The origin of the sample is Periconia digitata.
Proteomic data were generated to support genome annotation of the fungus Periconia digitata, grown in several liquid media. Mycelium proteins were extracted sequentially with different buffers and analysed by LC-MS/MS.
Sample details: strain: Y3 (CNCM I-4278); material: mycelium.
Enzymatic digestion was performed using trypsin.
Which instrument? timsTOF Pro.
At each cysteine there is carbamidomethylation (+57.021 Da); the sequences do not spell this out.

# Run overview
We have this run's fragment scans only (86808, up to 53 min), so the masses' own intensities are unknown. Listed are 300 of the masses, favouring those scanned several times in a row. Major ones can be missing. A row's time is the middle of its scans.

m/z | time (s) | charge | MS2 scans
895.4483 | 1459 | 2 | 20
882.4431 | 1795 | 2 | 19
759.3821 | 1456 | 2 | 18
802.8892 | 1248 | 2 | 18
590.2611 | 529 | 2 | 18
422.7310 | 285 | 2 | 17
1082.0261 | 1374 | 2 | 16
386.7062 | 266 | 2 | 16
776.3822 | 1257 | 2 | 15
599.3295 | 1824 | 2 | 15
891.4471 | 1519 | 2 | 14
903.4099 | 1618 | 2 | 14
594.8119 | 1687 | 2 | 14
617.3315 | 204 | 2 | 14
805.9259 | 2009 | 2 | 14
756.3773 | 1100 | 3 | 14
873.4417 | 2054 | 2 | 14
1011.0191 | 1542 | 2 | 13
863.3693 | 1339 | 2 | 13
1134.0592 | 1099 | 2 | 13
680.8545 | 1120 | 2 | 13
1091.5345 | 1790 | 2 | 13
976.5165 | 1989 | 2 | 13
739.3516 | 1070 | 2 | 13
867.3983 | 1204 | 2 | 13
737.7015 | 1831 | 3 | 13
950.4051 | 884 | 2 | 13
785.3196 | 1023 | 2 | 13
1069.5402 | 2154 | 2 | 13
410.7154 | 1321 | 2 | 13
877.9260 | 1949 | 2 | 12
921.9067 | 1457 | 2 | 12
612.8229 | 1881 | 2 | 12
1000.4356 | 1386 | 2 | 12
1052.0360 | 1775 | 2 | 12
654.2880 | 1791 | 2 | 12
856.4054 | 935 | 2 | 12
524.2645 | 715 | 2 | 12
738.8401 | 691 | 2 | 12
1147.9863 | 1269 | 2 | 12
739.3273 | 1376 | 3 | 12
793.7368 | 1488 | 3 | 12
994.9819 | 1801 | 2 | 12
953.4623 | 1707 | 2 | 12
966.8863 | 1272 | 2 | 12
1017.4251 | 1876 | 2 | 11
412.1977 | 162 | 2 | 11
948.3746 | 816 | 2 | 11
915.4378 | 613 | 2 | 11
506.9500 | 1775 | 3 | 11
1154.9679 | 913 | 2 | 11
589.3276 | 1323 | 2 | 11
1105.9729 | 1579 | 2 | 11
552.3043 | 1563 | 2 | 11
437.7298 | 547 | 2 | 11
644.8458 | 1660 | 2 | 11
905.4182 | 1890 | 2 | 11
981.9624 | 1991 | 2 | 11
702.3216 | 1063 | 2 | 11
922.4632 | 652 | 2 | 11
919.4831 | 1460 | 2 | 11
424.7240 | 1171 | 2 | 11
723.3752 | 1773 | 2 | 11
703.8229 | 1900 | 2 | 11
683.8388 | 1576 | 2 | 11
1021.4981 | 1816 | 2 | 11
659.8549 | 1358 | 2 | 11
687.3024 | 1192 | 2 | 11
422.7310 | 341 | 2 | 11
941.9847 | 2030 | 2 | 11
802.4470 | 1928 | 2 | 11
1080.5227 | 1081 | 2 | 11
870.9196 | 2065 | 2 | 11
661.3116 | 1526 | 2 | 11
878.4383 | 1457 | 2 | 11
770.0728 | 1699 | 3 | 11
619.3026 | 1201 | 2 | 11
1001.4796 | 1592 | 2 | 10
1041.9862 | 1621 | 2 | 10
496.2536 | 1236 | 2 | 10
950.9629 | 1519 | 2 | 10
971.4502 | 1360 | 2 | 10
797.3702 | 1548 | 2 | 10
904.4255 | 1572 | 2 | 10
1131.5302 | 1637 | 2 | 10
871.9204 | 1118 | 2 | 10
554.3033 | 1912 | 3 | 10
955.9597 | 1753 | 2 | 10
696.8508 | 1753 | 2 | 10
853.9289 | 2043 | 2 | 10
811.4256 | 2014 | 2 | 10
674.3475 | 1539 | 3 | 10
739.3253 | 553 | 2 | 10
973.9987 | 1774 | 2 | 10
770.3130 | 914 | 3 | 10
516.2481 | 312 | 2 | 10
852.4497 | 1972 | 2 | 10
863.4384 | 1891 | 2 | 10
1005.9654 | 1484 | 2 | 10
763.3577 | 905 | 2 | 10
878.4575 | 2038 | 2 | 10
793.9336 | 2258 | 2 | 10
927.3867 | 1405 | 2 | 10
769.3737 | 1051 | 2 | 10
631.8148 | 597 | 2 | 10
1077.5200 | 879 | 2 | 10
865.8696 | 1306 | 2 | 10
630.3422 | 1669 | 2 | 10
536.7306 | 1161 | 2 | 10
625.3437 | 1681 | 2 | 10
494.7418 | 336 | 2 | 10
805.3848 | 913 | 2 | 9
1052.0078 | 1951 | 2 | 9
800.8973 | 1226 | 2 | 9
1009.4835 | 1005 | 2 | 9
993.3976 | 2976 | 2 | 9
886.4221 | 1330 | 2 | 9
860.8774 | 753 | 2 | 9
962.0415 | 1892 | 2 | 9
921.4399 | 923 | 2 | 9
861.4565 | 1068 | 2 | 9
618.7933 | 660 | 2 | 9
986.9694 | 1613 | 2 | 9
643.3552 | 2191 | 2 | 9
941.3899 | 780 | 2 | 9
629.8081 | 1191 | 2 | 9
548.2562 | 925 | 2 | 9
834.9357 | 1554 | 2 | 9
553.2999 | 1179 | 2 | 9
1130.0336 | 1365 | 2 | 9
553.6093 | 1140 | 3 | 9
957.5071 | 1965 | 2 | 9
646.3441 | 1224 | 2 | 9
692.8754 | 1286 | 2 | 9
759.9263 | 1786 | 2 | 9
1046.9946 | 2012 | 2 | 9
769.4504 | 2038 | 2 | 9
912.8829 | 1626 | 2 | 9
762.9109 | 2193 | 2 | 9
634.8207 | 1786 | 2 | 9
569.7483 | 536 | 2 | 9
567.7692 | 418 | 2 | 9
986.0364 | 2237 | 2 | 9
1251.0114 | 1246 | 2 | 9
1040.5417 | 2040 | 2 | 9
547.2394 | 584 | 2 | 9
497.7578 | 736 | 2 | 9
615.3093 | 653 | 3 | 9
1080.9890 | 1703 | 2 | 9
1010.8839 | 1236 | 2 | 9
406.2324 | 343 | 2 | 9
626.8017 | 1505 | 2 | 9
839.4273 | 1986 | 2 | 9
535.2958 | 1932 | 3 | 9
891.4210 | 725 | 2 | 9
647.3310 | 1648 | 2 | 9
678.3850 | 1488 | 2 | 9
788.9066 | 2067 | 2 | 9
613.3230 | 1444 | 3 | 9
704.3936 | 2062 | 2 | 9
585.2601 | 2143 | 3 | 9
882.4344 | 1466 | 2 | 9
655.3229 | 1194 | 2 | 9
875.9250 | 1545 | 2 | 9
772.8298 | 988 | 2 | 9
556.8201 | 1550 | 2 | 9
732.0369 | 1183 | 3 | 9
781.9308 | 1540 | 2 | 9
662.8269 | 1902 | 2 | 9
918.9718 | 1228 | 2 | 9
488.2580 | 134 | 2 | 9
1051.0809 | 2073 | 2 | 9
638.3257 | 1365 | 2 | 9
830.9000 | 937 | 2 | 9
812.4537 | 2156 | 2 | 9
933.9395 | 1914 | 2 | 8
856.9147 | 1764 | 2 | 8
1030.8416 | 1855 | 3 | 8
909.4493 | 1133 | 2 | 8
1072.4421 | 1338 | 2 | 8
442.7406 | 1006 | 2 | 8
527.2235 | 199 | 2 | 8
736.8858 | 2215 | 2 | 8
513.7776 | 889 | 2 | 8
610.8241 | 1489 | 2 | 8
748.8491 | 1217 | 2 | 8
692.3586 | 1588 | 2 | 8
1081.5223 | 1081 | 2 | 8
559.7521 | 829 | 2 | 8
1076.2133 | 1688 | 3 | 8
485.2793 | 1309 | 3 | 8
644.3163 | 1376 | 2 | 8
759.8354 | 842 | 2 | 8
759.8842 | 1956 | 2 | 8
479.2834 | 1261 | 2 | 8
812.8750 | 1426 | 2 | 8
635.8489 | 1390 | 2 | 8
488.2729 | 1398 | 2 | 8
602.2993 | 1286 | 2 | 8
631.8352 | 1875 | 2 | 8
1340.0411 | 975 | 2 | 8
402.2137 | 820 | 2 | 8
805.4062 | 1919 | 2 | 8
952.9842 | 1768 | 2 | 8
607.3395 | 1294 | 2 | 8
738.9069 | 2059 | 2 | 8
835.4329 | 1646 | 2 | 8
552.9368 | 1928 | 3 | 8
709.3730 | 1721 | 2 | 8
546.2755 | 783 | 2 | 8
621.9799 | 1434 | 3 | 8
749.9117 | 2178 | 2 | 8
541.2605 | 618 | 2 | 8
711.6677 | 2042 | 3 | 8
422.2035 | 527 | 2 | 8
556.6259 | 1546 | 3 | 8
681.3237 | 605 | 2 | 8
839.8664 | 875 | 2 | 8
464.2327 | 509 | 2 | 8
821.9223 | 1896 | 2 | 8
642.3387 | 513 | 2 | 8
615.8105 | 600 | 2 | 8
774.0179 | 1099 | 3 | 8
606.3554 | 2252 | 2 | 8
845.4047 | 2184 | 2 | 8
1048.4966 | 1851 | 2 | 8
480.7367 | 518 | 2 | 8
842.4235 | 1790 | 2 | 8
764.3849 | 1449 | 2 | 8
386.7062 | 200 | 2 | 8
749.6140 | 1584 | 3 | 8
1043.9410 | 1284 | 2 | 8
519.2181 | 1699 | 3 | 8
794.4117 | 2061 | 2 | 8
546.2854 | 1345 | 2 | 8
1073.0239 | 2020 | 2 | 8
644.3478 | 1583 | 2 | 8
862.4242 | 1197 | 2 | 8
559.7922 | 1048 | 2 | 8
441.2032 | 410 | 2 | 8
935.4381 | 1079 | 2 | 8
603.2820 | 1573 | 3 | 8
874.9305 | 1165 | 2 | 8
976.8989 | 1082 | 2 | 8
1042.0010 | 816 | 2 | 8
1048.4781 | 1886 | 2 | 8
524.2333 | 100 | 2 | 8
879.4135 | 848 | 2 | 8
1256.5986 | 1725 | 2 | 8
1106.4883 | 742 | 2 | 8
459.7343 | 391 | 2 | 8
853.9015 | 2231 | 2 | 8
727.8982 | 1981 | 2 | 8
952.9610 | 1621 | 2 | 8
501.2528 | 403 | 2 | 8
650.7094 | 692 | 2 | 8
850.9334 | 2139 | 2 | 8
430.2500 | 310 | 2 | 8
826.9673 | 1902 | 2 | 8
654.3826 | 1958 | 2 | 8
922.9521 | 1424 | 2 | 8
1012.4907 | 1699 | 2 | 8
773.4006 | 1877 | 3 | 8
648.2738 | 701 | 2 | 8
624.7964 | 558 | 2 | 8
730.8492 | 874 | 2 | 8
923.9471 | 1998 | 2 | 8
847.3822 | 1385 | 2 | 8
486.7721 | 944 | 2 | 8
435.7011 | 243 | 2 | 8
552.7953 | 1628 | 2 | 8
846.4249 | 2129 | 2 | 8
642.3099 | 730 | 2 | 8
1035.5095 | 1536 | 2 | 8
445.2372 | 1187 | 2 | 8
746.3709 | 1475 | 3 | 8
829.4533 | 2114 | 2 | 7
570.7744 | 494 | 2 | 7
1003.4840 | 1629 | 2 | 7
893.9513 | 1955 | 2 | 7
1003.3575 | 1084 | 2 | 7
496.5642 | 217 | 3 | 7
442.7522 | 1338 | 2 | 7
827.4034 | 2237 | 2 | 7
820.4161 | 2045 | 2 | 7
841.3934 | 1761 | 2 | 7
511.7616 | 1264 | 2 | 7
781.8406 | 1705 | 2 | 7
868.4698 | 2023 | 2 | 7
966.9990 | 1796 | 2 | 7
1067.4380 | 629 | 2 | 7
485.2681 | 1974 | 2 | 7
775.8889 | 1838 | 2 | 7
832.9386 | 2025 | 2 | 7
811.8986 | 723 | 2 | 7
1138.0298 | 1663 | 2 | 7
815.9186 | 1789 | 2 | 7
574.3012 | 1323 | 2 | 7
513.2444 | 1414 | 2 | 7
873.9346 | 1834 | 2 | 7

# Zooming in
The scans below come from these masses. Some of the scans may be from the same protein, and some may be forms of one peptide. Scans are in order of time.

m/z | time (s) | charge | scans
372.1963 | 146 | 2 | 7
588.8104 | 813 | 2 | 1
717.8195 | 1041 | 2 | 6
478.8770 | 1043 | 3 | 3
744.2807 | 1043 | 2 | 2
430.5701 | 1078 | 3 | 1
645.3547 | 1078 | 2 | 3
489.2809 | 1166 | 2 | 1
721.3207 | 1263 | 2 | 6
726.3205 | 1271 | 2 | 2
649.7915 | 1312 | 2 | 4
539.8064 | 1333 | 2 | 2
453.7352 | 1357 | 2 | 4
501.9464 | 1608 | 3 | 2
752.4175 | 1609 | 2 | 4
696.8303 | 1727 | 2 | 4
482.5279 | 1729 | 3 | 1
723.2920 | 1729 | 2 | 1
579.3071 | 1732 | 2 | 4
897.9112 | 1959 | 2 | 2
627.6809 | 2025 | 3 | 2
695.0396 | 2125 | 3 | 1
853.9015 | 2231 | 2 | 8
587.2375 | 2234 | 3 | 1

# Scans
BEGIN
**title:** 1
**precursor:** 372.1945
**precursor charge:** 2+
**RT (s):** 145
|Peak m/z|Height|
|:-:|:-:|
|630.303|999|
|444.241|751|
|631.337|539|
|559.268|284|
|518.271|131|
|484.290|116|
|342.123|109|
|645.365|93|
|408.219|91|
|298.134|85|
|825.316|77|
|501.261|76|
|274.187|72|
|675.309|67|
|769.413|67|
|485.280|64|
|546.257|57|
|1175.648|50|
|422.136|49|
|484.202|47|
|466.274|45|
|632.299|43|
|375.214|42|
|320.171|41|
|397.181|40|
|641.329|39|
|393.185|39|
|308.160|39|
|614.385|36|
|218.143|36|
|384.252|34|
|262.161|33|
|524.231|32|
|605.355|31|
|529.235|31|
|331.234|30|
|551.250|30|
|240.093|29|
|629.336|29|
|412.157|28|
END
Candidate: IADPEAK [very low, 35%]; else another sequence or form [medium, 65%]
Source protein: Calnexin (PDIGIT_LOCUS5204, A0A9W4U9Y6), if the peptide is right
Peak annotations: 630.303 is y6; 444.241 is y4; 559.268 is y5

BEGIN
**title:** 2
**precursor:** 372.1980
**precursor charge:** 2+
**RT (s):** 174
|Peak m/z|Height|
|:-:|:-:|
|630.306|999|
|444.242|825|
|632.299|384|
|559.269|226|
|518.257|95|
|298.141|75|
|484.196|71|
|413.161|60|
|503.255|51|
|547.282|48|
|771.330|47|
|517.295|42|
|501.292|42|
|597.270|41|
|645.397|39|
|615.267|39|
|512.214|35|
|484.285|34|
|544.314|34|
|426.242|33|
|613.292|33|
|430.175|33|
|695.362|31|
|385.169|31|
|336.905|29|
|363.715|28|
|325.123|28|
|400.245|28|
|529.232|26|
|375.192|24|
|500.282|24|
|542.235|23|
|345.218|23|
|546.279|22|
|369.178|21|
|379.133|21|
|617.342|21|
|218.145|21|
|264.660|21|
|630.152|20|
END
Candidate: IADPEAK [low, 50%]; else another sequence or form [low, 50%]
Source protein: Calnexin (PDIGIT_LOCUS5204, A0A9W4U9Y6), if the peptide is right
Peak annotations: 630.306 is y6; 444.242 is y4; 559.269 is y5; 298.141 is int. PEA; 426.242 is y4-H2O; 613.292 is y6-NH3; 542.235 is y5-NH3

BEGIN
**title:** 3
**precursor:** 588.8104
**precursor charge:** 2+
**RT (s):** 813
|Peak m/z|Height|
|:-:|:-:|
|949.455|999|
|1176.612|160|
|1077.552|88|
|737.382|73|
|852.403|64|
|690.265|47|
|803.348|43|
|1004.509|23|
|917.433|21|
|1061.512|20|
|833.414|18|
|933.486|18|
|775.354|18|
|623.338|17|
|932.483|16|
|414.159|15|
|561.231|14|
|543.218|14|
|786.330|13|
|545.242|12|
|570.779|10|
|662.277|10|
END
Candidate: VKPDNSFELK [high, 99%]
Source protein: Calnexin (PDIGIT_LOCUS5204, A0A9W4U9Y6)
Peak annotations: 949.455 is y8; 1077.552 is y9; 737.382 is y6; 852.403 is y7; 690.265 is int. PDNSFE; 917.433 is b8; 623.338 is y5; 414.159 is int. PDNS; 561.231 is int. PDNSF

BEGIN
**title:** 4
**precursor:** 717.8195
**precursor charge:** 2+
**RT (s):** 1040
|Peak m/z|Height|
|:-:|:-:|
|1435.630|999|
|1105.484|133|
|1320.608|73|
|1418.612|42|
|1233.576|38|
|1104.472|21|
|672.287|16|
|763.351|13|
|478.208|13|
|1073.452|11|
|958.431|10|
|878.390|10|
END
Candidate: DSKPEDWVDESK [fairly high, 90%]
Source protein: Calnexin (PDIGIT_LOCUS5204, A0A9W4U9Y6)
Peak annotations: 1104.472 is y9; 672.287 is b6; 763.351 is y6; 478.208 is y4; 878.390 is y7

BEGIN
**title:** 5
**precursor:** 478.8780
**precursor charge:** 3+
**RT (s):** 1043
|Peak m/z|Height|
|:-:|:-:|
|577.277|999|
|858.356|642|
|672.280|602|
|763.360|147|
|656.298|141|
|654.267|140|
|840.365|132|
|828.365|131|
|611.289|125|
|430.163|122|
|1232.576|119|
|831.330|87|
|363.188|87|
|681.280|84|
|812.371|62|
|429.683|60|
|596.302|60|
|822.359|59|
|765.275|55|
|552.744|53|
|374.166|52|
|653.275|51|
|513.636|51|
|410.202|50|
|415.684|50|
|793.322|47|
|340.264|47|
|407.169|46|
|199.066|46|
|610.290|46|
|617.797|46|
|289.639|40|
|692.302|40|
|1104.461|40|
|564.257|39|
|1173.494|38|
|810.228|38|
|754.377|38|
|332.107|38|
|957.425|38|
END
Candidate: DSKPEDWVDESK [high, 99%]
Source protein: Calnexin (PDIGIT_LOCUS5204, A0A9W4U9Y6)
Peak annotations: 577.277 is y5; 858.356 is b7; 672.280 is b6; 763.360 is y6; 654.267 is b6-H2O; 1232.576 is y10; 363.188 is y3; 429.683 is b7++; 552.744 is y9++; 410.202 is b4-H2O; 332.107 is int. DES; 957.425 is b8

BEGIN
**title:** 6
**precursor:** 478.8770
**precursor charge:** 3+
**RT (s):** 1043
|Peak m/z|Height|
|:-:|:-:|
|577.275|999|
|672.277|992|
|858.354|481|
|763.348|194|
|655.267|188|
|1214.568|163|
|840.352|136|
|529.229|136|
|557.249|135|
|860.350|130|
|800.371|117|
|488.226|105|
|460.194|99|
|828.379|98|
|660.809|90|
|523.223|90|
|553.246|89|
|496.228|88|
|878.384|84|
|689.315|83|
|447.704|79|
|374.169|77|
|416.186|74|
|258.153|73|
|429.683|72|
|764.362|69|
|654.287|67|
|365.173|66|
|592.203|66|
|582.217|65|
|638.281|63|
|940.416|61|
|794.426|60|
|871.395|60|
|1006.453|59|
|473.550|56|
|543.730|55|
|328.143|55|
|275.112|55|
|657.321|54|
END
Same precursor as scan 5 and at about the same time. Shared peaks include scan 5's b6, b7, b7++, y5 and y6.
Candidate: DSKPEDWVDESK [fairly high, 90%]
Source protein: Calnexin (PDIGIT_LOCUS5204, A0A9W4U9Y6)
Peak annotations: 577.275 is y5; 672.277 is b6; 858.354 is b7; 763.348 is y6; 1214.568 is y10-H2O; 840.352 is b7-H2O; 557.249 is b5; 460.194 is y4-H2O; 878.384 is y7; 429.683 is b7++; 543.730 is y9-H2O++

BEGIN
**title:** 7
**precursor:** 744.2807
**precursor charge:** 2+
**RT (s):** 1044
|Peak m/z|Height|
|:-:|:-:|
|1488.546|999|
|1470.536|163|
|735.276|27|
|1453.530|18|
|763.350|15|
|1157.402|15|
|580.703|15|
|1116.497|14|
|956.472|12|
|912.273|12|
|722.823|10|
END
Candidate: DSKPEDWVDESK and an iron(III) ion in place of three protons (+52.911 Da), position not fixed by the fragments [low, 40%]; else another sequence or form [low, 60%]
Source protein: Calnexin (PDIGIT_LOCUS5204, A0A9W4U9Y6), if the peptide is right
Peak annotations: 735.276 is p-H2O++; 763.350 is y6; 1157.402 is y9

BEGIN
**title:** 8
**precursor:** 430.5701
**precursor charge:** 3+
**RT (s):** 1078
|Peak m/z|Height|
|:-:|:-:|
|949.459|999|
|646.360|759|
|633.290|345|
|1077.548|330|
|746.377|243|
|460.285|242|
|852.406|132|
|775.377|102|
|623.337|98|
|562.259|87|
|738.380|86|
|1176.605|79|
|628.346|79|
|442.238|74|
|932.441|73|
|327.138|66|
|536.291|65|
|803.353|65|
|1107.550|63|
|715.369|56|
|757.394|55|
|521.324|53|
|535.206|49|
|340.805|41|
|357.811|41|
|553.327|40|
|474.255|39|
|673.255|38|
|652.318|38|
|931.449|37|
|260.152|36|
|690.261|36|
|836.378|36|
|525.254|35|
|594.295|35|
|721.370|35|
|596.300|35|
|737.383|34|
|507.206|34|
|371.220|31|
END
Compared with scan 3, this peptide measures about 113.08 Da heavier. Shared peaks include scan 3's y5, y6, y7, y8 and y9.
Candidate: IVKPDNSFELK [high, 99%]
Source protein: Calnexin (PDIGIT_LOCUS5204, A0A9W4U9Y6)
Peak annotations: 949.459 is y8; 1077.548 is y9; 852.406 is y7; 623.337 is y5; 1176.605 is y10; 442.238 is b8-H2O++; 932.441 is y8-NH3; 553.327 is b5; 931.449 is y8-H2O; 737.383 is y6

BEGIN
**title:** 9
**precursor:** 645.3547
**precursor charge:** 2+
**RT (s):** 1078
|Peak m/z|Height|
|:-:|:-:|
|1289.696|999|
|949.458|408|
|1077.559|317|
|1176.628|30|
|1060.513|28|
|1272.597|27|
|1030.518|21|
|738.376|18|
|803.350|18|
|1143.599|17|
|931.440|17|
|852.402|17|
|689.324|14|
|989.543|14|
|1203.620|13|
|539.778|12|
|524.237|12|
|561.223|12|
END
The same neutral mass as scan 8, at another charge and at about the same time. Shared peaks include that scan's y7, y8, y9 and y10.
Candidate: IVKPDNSFELK [high, 99%]
Source protein: Calnexin (PDIGIT_LOCUS5204, A0A9W4U9Y6)
Peak annotations: 949.458 is y8; 1077.559 is y9; 1176.628 is y10; 1060.513 is y9-NH3; 1030.518 is b9; 1143.599 is b10; 931.440 is y8-H2O; 852.402 is y7

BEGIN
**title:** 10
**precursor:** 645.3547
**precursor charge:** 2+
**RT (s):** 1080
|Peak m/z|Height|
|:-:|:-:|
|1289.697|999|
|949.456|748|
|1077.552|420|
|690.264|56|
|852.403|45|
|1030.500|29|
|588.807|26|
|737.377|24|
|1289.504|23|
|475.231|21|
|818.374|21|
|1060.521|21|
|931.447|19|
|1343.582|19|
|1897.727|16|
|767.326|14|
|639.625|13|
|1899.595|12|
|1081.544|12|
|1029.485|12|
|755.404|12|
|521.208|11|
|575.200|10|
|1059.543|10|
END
Same precursor as scan 9 and at about the same time. Recurring here: that scan's y7, y8 and y9.
Candidate: IVKPDNSFELK [high, 99%]
Source protein: Calnexin (PDIGIT_LOCUS5204, A0A9W4U9Y6)
Peak annotations: 1289.697 is p; 949.456 is y8; 1077.552 is y9; 690.264 is int. PDNSFE; 852.403 is y7; 588.807 is y10++; 737.377 is y6; 475.231 is y8++; 1060.521 is y9-NH3; 931.447 is y8-H2O; 1059.543 is y9-H2O

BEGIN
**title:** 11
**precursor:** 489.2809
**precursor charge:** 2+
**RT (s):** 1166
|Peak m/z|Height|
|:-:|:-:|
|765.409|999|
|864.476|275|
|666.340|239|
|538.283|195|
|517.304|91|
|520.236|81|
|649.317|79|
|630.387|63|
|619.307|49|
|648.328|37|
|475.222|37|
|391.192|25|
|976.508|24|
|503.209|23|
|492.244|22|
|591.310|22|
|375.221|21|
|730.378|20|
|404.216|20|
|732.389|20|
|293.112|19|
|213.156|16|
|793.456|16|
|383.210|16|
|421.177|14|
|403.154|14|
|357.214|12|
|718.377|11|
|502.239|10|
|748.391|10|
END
Candidate: LVVQYEVK [high, 99%]
Source protein: Calnexin (PDIGIT_LOCUS5204, A0A9W4U9Y6)
Peak annotations: 765.409 is y6; 864.476 is y7; 666.340 is y5; 538.283 is y4; 520.236 is int. VQYE; 649.317 is y5-NH3; 648.328 is y5-H2O; 391.192 is int. VQY; 375.221 is y3; 732.389 is b6; 293.112 is int. YE; 213.156 is b2; 383.210 is y6++; 357.214 is y3-H2O

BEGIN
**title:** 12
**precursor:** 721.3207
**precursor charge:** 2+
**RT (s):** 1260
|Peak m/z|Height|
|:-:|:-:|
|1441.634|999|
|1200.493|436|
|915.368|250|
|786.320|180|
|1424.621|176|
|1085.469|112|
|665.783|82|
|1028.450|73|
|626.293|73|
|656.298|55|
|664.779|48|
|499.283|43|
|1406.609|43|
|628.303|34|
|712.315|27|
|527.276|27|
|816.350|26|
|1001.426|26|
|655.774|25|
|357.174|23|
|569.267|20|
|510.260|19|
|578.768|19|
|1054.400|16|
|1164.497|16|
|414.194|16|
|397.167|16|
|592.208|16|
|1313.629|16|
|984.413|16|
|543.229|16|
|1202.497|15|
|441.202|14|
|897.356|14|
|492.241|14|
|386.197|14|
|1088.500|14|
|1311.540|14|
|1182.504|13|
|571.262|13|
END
Candidate: LQDGLECGGAYMK [high, 99%]
Source protein: Calnexin (PDIGIT_LOCUS5204, A0A9W4U9Y6)
Peak annotations: 1441.634 is p; 1200.493 is y11; 915.368 is y8; 786.320 is y7; 1085.469 is y10; 1028.450 is y9; 626.293 is y6; 664.779 is y12++; 499.283 is a5; 712.315 is p-H2O++; 527.276 is b5; 816.350 is b7; 1001.426 is b10; 655.774 is y12-H2O++; 357.174 is b3; 569.267 is y5; 1164.497 is b11; 414.194 is b4; 397.167 is b4-NH3; 984.413 is b10-NH3; 897.356 is y8-H2O; 1311.540 is y12-NH3

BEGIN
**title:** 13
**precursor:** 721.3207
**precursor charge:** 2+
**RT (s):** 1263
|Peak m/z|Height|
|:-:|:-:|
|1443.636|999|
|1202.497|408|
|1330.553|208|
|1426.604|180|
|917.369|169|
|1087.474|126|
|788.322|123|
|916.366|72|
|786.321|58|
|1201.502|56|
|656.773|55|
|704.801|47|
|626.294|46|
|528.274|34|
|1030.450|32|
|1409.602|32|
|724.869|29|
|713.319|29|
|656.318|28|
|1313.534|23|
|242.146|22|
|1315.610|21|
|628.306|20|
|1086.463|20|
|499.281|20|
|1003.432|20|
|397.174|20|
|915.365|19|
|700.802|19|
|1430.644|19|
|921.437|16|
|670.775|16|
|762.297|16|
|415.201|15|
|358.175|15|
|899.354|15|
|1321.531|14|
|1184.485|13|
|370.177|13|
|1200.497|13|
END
Same precursor as scan 12 and at about the same time. The peaks in common include scan 12's y6, y7, y8 and y11.
Candidate: LQDGLECGGAYMK [fairly high, 90%]
Source protein: Calnexin (PDIGIT_LOCUS5204, A0A9W4U9Y6)
Peak annotations: 786.321 is y7; 626.294 is y6; 656.318 is b6; 242.146 is b2; 397.174 is b4-NH3; 915.365 is y8; 1200.497 is y11

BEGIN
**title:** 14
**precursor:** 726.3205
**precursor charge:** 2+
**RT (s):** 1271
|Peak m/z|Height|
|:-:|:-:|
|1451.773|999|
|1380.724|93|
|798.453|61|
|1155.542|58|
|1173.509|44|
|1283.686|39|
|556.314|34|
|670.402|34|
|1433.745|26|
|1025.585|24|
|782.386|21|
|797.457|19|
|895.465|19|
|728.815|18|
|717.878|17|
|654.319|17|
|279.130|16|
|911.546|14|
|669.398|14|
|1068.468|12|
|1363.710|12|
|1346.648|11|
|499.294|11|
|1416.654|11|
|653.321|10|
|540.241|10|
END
Candidate: ALHAEEFSNSSPY [low, 50%]; else another sequence or form [low, 50%]
Source protein: Calnexin (PDIGIT_LOCUS5204, A0A9W4U9Y6), if the peptide is right
Peak annotations: 1173.509 is b11; 279.130 is y2; 1068.468 is b10-H2O

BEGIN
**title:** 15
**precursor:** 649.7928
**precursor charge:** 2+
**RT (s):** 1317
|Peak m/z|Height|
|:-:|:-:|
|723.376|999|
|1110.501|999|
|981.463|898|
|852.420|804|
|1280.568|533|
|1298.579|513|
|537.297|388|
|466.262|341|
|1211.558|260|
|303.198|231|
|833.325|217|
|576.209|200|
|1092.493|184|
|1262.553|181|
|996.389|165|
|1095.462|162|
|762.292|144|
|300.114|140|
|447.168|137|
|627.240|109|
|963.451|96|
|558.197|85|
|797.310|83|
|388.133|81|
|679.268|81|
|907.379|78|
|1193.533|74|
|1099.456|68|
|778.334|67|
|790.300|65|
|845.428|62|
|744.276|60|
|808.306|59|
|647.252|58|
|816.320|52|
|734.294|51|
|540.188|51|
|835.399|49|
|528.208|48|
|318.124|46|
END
Candidate: STEEEWAYVGK [high, 99%]
Source protein: Calnexin (PDIGIT_LOCUS5204, A0A9W4U9Y6)
Peak annotations: 723.376 is y6; 1110.501 is y9; 981.463 is y8; 852.420 is y7; 1298.579 is p; 537.297 is y5; 466.262 is y4; 1211.558 is y10; 303.198 is y3; 833.325 is b7; 576.209 is b5; 1092.493 is y9-H2O; 996.389 is b8; 1095.462 is b9; 762.292 is b6; 300.114 is b3-H2O; 447.168 is b4; 963.451 is y8-H2O; 558.197 is b5-H2O; 388.133 is int. EEE; 1193.533 is y10-H2O; 744.276 is b6-H2O; 734.294 is a6; 835.399 is y7-NH3; 318.124 is b3

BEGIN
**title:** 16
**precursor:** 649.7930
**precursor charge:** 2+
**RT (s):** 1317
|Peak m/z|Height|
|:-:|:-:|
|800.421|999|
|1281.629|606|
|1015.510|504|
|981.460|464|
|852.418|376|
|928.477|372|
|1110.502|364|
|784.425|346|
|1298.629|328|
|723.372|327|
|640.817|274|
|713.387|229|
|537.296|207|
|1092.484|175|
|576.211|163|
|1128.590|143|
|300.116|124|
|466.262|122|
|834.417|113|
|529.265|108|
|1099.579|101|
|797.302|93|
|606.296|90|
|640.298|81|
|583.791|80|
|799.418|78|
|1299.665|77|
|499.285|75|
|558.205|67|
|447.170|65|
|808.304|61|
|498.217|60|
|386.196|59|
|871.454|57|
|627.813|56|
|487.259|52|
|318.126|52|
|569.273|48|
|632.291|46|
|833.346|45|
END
Same precursor as scan 15 and at about the same time. Recurring here: scan 15's b4, b5, y4, y5, y6, y7, y8 and y9.
Candidate: STEEEWAYVGK [high, 99%]
Source protein: Calnexin (PDIGIT_LOCUS5204, A0A9W4U9Y6)
Peak annotations: 981.460 is y8; 852.418 is y7; 1110.502 is y9; 723.372 is y6; 537.296 is y5; 1092.484 is y9-H2O; 576.211 is b5; 300.116 is b3-H2O; 466.262 is y4; 834.417 is y7-H2O; 558.205 is b5-H2O; 447.170 is b4; 318.126 is b3

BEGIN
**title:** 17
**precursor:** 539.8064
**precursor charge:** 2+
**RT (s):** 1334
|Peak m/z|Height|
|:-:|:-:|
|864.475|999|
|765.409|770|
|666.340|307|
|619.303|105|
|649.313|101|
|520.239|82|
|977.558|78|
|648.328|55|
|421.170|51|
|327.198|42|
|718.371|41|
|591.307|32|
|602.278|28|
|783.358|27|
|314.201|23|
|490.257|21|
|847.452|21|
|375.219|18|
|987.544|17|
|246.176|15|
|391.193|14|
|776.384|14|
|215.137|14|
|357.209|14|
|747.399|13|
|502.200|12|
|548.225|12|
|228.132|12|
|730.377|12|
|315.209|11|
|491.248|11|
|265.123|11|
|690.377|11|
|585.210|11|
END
Compared with scan 11, this peptide measures about 101.05 Da heavier. Recurring here: that scan's y3, y5, y6 and y7. Shifted by that mass: scan 11's b2 to 314.201 (b3 here).
Candidate: TLVVQYEVK [high, 99%]
Source protein: Calnexin (PDIGIT_LOCUS5204, A0A9W4U9Y6)
Peak annotations: 864.475 is y7; 765.409 is y6; 666.340 is y5; 649.313 is y5-NH3; 520.239 is int. VQYE; 977.558 is y8; 648.328 is y5-H2O; 421.170 is int. QYE; 327.198 is int. VVQ; 314.201 is b3; 847.452 is y7-NH3; 375.219 is y3; 246.176 is y2; 391.193 is int. VQY; 215.137 is b2; 357.209 is y3-H2O; 747.399 is y6-H2O; 228.132 is int. VQ

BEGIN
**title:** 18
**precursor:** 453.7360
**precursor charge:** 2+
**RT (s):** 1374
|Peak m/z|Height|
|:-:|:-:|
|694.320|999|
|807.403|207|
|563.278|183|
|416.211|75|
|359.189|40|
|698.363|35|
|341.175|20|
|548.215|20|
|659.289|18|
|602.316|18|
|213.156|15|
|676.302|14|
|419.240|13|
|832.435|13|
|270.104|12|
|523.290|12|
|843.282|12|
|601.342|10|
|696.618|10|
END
Candidate: VIMFGPDK [high, 99%]
Source protein: Calnexin (PDIGIT_LOCUS5204, A0A9W4U9Y6)
Peak annotations: 694.320 is y6; 807.403 is y7; 563.278 is y5; 416.211 is y4; 359.189 is y3; 341.175 is y3-H2O; 213.156 is b2; 676.302 is y6-H2O; 270.104 is int. GPD

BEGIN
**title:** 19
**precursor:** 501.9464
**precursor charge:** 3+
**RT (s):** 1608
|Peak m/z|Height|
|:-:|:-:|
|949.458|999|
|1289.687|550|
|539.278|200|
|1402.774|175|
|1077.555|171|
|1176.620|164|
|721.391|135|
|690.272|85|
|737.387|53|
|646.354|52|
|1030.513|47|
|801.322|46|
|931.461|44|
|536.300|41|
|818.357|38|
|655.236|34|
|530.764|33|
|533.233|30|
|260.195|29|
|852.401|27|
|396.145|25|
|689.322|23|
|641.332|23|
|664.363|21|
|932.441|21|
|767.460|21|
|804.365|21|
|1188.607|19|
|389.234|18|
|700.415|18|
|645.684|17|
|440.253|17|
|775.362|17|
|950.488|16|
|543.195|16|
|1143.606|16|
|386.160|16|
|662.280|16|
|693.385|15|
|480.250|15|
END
Against scan 9, the neutral mass is about 214.12 Da heavier. The peaks in common include scan 9's y7, y8, y9 and y10.
Candidate: TLIVKPDNSFELK [high, 99%]
Source protein: Calnexin (PDIGIT_LOCUS5204, A0A9W4U9Y6)
Peak annotations: 949.458 is y8; 1289.687 is y11; 539.278 is y9++; 1402.774 is y12; 1077.555 is y9; 1176.620 is y10; 690.272 is int. PDNSFE; 737.387 is y6; 931.461 is y8-H2O; 536.300 is y4; 530.764 is y9-NH3++; 260.195 is y2; 852.401 is y7; 932.441 is y8-NH3; 767.460 is b7; 389.234 is y3; 693.385 is y12-NH3++

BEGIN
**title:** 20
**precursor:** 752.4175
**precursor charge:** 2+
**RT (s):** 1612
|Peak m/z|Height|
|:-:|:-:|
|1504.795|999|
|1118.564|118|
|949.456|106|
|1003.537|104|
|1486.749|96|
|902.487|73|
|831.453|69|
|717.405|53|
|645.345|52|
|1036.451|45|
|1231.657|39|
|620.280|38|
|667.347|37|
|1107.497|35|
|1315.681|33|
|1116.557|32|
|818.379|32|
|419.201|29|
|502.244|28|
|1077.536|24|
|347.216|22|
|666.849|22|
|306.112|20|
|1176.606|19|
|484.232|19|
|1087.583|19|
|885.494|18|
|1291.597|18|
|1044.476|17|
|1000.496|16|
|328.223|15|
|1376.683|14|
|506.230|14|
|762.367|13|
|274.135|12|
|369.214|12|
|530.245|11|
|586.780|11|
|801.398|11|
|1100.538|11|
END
Candidate: TLIVKPDNSFELK [low, 40%]; else another sequence or form [low, 60%]
Source protein: Calnexin (PDIGIT_LOCUS5204, A0A9W4U9Y6), if the peptide is right
Peak annotations: 949.456 is y8; 1077.536 is y9; 1176.606 is y10; 328.223 is b3

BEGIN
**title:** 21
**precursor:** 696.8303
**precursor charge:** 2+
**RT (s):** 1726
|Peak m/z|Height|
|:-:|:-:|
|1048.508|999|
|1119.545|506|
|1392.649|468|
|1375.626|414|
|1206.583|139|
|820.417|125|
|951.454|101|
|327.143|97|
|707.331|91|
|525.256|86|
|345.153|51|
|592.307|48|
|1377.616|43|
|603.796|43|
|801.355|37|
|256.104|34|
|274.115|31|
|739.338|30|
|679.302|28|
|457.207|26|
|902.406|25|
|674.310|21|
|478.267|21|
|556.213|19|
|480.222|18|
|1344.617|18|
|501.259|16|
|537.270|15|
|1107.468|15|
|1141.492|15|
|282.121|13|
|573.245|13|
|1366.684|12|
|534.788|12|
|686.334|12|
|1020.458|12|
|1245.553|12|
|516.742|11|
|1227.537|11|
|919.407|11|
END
Candidate: WSAPMIDNPAYK [high, 99%]
Source protein: Calnexin (PDIGIT_LOCUS5204, A0A9W4U9Y6)
Peak annotations: 1048.508 is y9; 1119.545 is y10; 1392.649 is p; 1206.583 is y11; 820.417 is y7; 951.454 is y8; 327.143 is b3-H2O; 707.331 is y6; 345.153 is b3; 592.307 is y5; 603.796 is y11++; 801.355 is b7; 256.104 is b2-H2O; 274.115 is b2; 457.207 is int. PMID; 478.267 is y4; 573.245 is b5; 686.334 is b6

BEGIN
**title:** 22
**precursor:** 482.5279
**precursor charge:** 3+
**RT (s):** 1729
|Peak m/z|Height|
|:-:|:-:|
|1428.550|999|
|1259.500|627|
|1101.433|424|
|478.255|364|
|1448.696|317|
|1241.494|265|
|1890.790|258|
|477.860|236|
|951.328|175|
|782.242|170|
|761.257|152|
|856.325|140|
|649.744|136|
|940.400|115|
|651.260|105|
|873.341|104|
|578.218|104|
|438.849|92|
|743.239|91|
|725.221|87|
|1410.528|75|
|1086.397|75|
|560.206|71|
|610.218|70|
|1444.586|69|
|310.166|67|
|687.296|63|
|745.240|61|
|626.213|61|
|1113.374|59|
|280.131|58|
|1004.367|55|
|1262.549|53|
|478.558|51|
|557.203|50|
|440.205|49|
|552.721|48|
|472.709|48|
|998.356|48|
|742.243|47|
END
Candidate: WSAPMIDNPAYK plus an iron(III) ion in place of three protons (+52.911 Da), site not determined [very low, 30%]; else another sequence or form [medium, 70%]
Source protein: Calnexin (PDIGIT_LOCUS5204, A0A9W4U9Y6), if the peptide is right
Peak annotations: 1259.500 is y11; 1101.433 is y9; 1241.494 is y11-H2O; 873.341 is y7; 578.218 is y10-NH3++; 1004.367 is y8; 742.243 is y6-H2O

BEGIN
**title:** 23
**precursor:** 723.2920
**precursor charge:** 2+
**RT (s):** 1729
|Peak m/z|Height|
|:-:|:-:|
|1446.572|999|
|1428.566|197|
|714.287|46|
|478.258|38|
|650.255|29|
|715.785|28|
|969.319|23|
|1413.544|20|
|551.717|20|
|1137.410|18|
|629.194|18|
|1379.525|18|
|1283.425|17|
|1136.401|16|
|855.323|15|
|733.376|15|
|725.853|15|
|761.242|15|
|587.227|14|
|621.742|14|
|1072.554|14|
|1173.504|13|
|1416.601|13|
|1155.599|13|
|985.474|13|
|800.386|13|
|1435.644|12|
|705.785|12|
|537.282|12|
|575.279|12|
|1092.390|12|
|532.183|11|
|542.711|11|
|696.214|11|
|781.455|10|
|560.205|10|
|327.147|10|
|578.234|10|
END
Candidate: WSAPMIDNPAYK with an iron(III) ion in place of three protons (+52.911 Da); the site is not settled [low, 40%]; else another sequence or form [low, 60%]
Source protein: Calnexin (PDIGIT_LOCUS5204, A0A9W4U9Y6), if the peptide is right
Peak annotations: 714.287 is p-H2O++; 478.258 is y4; 1137.410 is b10 M+1; 1136.401 is b10; 855.323 is y7-H2O; 621.742 is y11-NH3++; 575.279 is y5-NH3; 542.711 is y9-NH3++; 327.147 is b3-H2O

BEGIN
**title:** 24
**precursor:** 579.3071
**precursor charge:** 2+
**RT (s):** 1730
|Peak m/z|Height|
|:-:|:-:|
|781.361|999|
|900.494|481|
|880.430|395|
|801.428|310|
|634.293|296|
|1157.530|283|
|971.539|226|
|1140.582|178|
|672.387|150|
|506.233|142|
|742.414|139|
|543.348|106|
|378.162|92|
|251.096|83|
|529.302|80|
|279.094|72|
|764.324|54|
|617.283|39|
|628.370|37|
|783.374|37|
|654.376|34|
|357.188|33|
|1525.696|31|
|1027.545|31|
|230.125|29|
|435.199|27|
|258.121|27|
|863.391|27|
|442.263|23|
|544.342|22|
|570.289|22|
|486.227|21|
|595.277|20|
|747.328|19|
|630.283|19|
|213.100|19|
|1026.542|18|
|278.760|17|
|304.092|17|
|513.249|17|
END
Candidate: WAVEEPSVLK [high, 99%]
Source protein: Calnexin (PDIGIT_LOCUS5204, A0A9W4U9Y6)
Peak annotations: 900.494 is y8; 801.428 is y7; 971.539 is y9; 672.387 is y6; 543.348 is y5; 654.376 is y6-H2O; 357.188 is b3; 230.125 is a2; 258.121 is b2; 486.227 is b4
Looks chimeric with: DYVFQAMER (2+), giving 279.094 is b2; 378.162 is b3; 435.199 is y3; 506.233 is y4; 634.293 is y5; 781.361 is y6; 880.430 is y7

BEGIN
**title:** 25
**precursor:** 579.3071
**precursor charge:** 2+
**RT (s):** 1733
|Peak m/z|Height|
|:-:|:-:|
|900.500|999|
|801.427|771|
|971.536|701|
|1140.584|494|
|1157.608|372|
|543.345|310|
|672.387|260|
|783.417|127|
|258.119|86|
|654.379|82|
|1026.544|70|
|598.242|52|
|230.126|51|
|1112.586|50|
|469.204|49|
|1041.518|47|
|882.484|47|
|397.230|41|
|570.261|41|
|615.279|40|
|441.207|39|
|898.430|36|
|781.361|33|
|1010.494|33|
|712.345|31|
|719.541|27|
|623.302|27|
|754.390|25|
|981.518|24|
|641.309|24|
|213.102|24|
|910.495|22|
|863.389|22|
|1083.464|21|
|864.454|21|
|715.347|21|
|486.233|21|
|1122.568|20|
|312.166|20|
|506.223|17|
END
The same precursor as scan 24 and at about the same time. Recurring here: scan 24's b2, b4, y5, y6, y7, y8 and y9.
Candidate: WAVEEPSVLK [high, 99%]
Source protein: Calnexin (PDIGIT_LOCUS5204, A0A9W4U9Y6)
Peak annotations: 900.500 is y8; 801.427 is y7; 971.536 is y9; 1157.608 is p; 543.345 is y5; 672.387 is y6; 783.417 is y7-H2O; 258.119 is b2; 654.379 is y6-H2O; 230.126 is a2; 882.484 is y8-H2O; 615.279 is b5; 898.430 is b8; 781.361 is b7-H2O; 486.233 is b4

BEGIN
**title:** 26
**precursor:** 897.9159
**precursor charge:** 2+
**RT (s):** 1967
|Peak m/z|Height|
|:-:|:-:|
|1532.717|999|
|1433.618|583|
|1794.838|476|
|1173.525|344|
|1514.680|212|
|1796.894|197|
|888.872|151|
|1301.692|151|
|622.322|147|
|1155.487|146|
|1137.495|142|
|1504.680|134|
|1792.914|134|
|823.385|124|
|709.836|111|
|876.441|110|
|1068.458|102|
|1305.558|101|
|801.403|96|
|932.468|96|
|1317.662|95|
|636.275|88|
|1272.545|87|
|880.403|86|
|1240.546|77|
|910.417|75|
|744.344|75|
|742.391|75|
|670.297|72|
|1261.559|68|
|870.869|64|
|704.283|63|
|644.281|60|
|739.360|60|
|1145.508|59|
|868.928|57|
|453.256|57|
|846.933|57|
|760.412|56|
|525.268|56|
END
Candidate: ALHAEEFSNSSPYVIM [fairly high, 85%]; else another sequence or form [very low, 15%]
Source protein: Calnexin (PDIGIT_LOCUS5204, A0A9W4U9Y6)
Peak annotations: 1532.717 is b14; 1433.618 is b13; 1173.525 is b11; 1514.680 is b14-H2O; 622.322 is y5; 1155.487 is b11-H2O; 823.385 is b15++; 1068.458 is b10-H2O; 910.417 is y8; 1145.508 is a11; 525.268 is y4

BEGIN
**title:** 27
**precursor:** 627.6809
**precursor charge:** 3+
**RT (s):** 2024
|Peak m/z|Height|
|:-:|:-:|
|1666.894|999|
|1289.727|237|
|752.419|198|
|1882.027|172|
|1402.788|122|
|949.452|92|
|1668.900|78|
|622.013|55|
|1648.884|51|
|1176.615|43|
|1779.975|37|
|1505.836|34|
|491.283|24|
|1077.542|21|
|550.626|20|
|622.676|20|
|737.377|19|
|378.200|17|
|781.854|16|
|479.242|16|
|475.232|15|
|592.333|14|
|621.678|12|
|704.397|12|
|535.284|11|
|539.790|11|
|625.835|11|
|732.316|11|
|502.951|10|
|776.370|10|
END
Against scan 19, this peptide measures about 377.20 Da heavier. Recurring here: that scan's y6, y8, y9, y10 and y12. Moved by the same mass: that scan's y11 to 1666.894 (y14 here).
Candidate: TLYTLIVKPDNSFELK [high, 99%]
Source protein: Calnexin (PDIGIT_LOCUS5204, A0A9W4U9Y6)
Peak annotations: 1666.894 is y14; 752.419 is y13++; 1402.788 is y12; 949.452 is y8; 1648.884 is y14-H2O; 1176.615 is y10; 1779.975 is y15; 491.283 is int. LYTL; 1077.542 is y9; 737.377 is y6; 378.200 is b3; 479.242 is b4; 475.232 is y8++; 592.333 is b5; 621.678 is p-H2O+++

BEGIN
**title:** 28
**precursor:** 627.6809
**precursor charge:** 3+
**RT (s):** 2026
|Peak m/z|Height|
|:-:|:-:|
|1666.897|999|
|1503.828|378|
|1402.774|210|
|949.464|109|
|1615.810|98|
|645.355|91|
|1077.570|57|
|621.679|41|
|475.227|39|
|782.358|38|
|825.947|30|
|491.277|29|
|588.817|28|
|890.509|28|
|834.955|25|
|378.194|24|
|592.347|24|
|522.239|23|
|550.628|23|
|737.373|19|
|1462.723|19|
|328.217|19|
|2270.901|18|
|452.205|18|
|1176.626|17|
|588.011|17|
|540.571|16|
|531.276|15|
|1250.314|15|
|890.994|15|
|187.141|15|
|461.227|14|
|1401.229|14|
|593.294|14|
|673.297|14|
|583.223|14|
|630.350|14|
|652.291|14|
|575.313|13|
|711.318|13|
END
Same precursor as scan 27 and at about the same time. Shared peaks include that scan's y6, y8, y8++, y10, y12 and y14.
Candidate: TLYTLIVKPDNSFELK [high, 99%]
Source protein: Calnexin (PDIGIT_LOCUS5204, A0A9W4U9Y6)
Peak annotations: 1666.897 is y14; 1503.828 is y13; 1402.774 is y12; 949.464 is y8; 645.355 is y11++; 1077.570 is y9; 621.679 is p-H2O+++; 475.227 is y8++; 588.817 is y10++; 890.509 is y15++; 737.373 is y6; 1176.626 is y10; 187.141 is a2

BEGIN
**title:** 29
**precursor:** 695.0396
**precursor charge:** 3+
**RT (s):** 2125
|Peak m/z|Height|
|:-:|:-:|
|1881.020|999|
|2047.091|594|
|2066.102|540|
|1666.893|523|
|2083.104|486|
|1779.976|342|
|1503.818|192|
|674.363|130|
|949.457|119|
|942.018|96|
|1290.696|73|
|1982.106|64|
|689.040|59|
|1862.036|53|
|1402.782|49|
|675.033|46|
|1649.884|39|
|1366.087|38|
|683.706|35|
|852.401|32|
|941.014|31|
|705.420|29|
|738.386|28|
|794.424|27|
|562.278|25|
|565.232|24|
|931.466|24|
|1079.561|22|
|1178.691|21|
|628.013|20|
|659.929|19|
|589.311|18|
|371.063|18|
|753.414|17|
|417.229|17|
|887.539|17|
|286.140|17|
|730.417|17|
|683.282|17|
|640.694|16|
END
Relative to scan 27, the neutral mass is about 202.08 Da heavier. Shared peaks include scan 27's y8, y12, y14 and y15. Shifted by that mass: that scan's b5 to 794.424 (b7 here).
Candidate: TTTLYTLIVKPDNSFELK [high, 99%]
Source protein: Calnexin (PDIGIT_LOCUS5204, A0A9W4U9Y6)
Peak annotations: 1881.020 is y16; 1666.893 is y14; 2083.104 is p; 1779.976 is y15; 1503.818 is y13; 949.457 is y8; 689.040 is p-H2O+++; 1402.782 is y12; 852.401 is y7; 941.014 is y16++; 794.424 is b7; 562.278 is b5-H2O; 417.229 is b4; 286.140 is b3-H2O

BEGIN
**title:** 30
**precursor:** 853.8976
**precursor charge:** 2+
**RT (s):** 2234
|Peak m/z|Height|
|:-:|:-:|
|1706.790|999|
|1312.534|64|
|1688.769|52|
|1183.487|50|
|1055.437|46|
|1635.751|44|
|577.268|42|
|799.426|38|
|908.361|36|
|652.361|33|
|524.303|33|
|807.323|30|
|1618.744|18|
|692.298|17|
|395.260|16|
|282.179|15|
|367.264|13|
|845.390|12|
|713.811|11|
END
Candidate: APLLEQFTDDWESR [high, 99%]
Source protein: Calnexin (PDIGIT_LOCUS5204, A0A9W4U9Y6)
Peak annotations: 1706.790 is p; 1312.534 is y10; 1183.487 is y9; 1055.437 is y8; 1635.751 is y13; 577.268 is y4; 799.426 is b7; 908.361 is y7; 652.361 is b6; 524.303 is b5; 807.323 is y6; 1618.744 is y13-NH3; 692.298 is y5; 395.260 is b4; 282.179 is b3; 845.390 is p-NH3++

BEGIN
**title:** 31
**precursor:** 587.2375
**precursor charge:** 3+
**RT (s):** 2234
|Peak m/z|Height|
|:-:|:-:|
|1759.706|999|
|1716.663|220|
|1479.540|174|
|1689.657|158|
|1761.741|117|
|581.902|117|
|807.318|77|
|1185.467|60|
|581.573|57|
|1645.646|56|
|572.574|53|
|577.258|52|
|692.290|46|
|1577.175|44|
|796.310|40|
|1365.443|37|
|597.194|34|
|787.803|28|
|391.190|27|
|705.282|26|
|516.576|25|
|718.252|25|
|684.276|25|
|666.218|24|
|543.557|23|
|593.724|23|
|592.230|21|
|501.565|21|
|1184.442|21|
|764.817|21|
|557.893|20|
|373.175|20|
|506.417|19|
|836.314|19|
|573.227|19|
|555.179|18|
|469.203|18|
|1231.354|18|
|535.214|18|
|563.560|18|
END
Candidate: APLLEQFTDDWESR and an iron(III) ion in place of three protons (+52.911 Da), position not fixed by the fragments [low, 40%]; else another sequence or form [low, 60%]
Source protein: Calnexin (PDIGIT_LOCUS5204, A0A9W4U9Y6), if the peptide is right
Peak annotations: 1759.706 is p; 807.318 is y6; 692.290 is y5; 796.310 is y12++; 1365.443 is y10; 787.803 is y12-NH3++; 391.190 is y3; 373.175 is y3-H2O; 836.314 is y13-NH3++; 563.560 is y13+++

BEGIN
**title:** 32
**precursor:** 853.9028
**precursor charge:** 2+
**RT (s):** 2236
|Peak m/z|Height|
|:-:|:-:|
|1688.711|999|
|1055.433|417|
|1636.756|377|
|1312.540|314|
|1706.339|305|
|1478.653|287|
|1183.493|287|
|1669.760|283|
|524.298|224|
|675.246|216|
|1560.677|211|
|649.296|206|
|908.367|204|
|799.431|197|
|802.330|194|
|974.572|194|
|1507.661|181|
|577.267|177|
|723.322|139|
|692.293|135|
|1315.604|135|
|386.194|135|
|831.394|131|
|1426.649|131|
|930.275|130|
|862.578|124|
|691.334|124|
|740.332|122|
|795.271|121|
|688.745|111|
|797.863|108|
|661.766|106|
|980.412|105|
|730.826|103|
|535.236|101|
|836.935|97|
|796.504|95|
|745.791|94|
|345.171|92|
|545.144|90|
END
Same precursor as scan 30 and at about the same time. Shared peaks include scan 30's b5, b7, y4, y5, y7, y8, y9 and y10.
Candidate: APLLEQFTDDWESR [fairly high, 90%]
Source protein: Calnexin (PDIGIT_LOCUS5204, A0A9W4U9Y6)
Peak annotations: 1055.433 is y8; 1312.540 is y10; 1183.493 is y9; 524.298 is b5; 908.367 is y7; 799.431 is b7; 577.267 is y4; 692.293 is y5

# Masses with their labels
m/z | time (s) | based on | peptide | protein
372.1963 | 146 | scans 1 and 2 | IADPEAK (only a guess) | Calnexin (A0A9W4U9Y6), if the peptide is right
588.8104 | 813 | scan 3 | VKPDNSFELK | Calnexin (A0A9W4U9Y6)
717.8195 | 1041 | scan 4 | DSKPEDWVDESK | Calnexin (A0A9W4U9Y6)
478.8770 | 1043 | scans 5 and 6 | DSKPEDWVDESK | Calnexin (A0A9W4U9Y6)
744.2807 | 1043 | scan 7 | DSKPEDWVDESK with an iron(III) ion in place of three protons (+52.911 Da); the site is not settled (only a guess) | Calnexin (A0A9W4U9Y6), if the peptide is right
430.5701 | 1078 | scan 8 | IVKPDNSFELK | Calnexin (A0A9W4U9Y6)
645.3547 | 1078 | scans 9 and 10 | IVKPDNSFELK | Calnexin (A0A9W4U9Y6)
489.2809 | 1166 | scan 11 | LVVQYEVK | Calnexin (A0A9W4U9Y6)
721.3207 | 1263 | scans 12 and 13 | LQDGLECGGAYMK | Calnexin (A0A9W4U9Y6)
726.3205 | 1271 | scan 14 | ALHAEEFSNSSPY (uncertain) | Calnexin (A0A9W4U9Y6), if the peptide is right
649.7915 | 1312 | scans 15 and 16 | STEEEWAYVGK | Calnexin (A0A9W4U9Y6)
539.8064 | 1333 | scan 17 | TLVVQYEVK | Calnexin (A0A9W4U9Y6)
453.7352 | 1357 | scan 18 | VIMFGPDK | Calnexin (A0A9W4U9Y6)
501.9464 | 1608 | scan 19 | TLIVKPDNSFELK | Calnexin (A0A9W4U9Y6)
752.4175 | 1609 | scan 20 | TLIVKPDNSFELK (only a guess) | Calnexin (A0A9W4U9Y6), if the peptide is right
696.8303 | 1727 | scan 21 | WSAPMIDNPAYK | Calnexin (A0A9W4U9Y6)
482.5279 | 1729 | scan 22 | WSAPMIDNPAYK with an iron(III) ion in place of three protons (+52.911 Da) (unlocalised) (only a guess) | Calnexin (A0A9W4U9Y6), if the peptide is right
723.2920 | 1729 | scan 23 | WSAPMIDNPAYK + an iron(III) ion in place of three protons (+52.911 Da) (site open) (only a guess) | Calnexin (A0A9W4U9Y6), if the peptide is right
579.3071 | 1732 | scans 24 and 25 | WAVEEPSVLK | Calnexin (A0A9W4U9Y6)
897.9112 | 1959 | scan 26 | ALHAEEFSNSSPYVIM | Calnexin (A0A9W4U9Y6)
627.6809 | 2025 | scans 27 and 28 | TLYTLIVKPDNSFELK | Calnexin (A0A9W4U9Y6)
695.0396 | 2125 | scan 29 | TTTLYTLIVKPDNSFELK | Calnexin (A0A9W4U9Y6)
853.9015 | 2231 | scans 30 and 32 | APLLEQFTDDWESR | Calnexin (A0A9W4U9Y6)
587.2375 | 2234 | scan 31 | APLLEQFTDDWESR plus an iron(III) ion in place of three protons (+52.911 Da), site not determined (only a guess) | Calnexin (A0A9W4U9Y6), if the peptide is right

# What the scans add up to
- Scans 3, 4, 5, 6, 8, 9, 10, 11, 12, 13, 15, 16, 17, 18, 19, 21, 24, 25, 26, 27, 28, 29, 30 and 32: 15 peptides of Calnexin (PDIGIT_LOCUS5204, A0A9W4U9Y6). These scans cover residues 47-60, 72-92, 125-146, 153-173, 210-227, 257-268 and 359-370 of its 568 residues. Scans 1, 2, 7, 14, 20, 22, 23 and 31 may belong here too.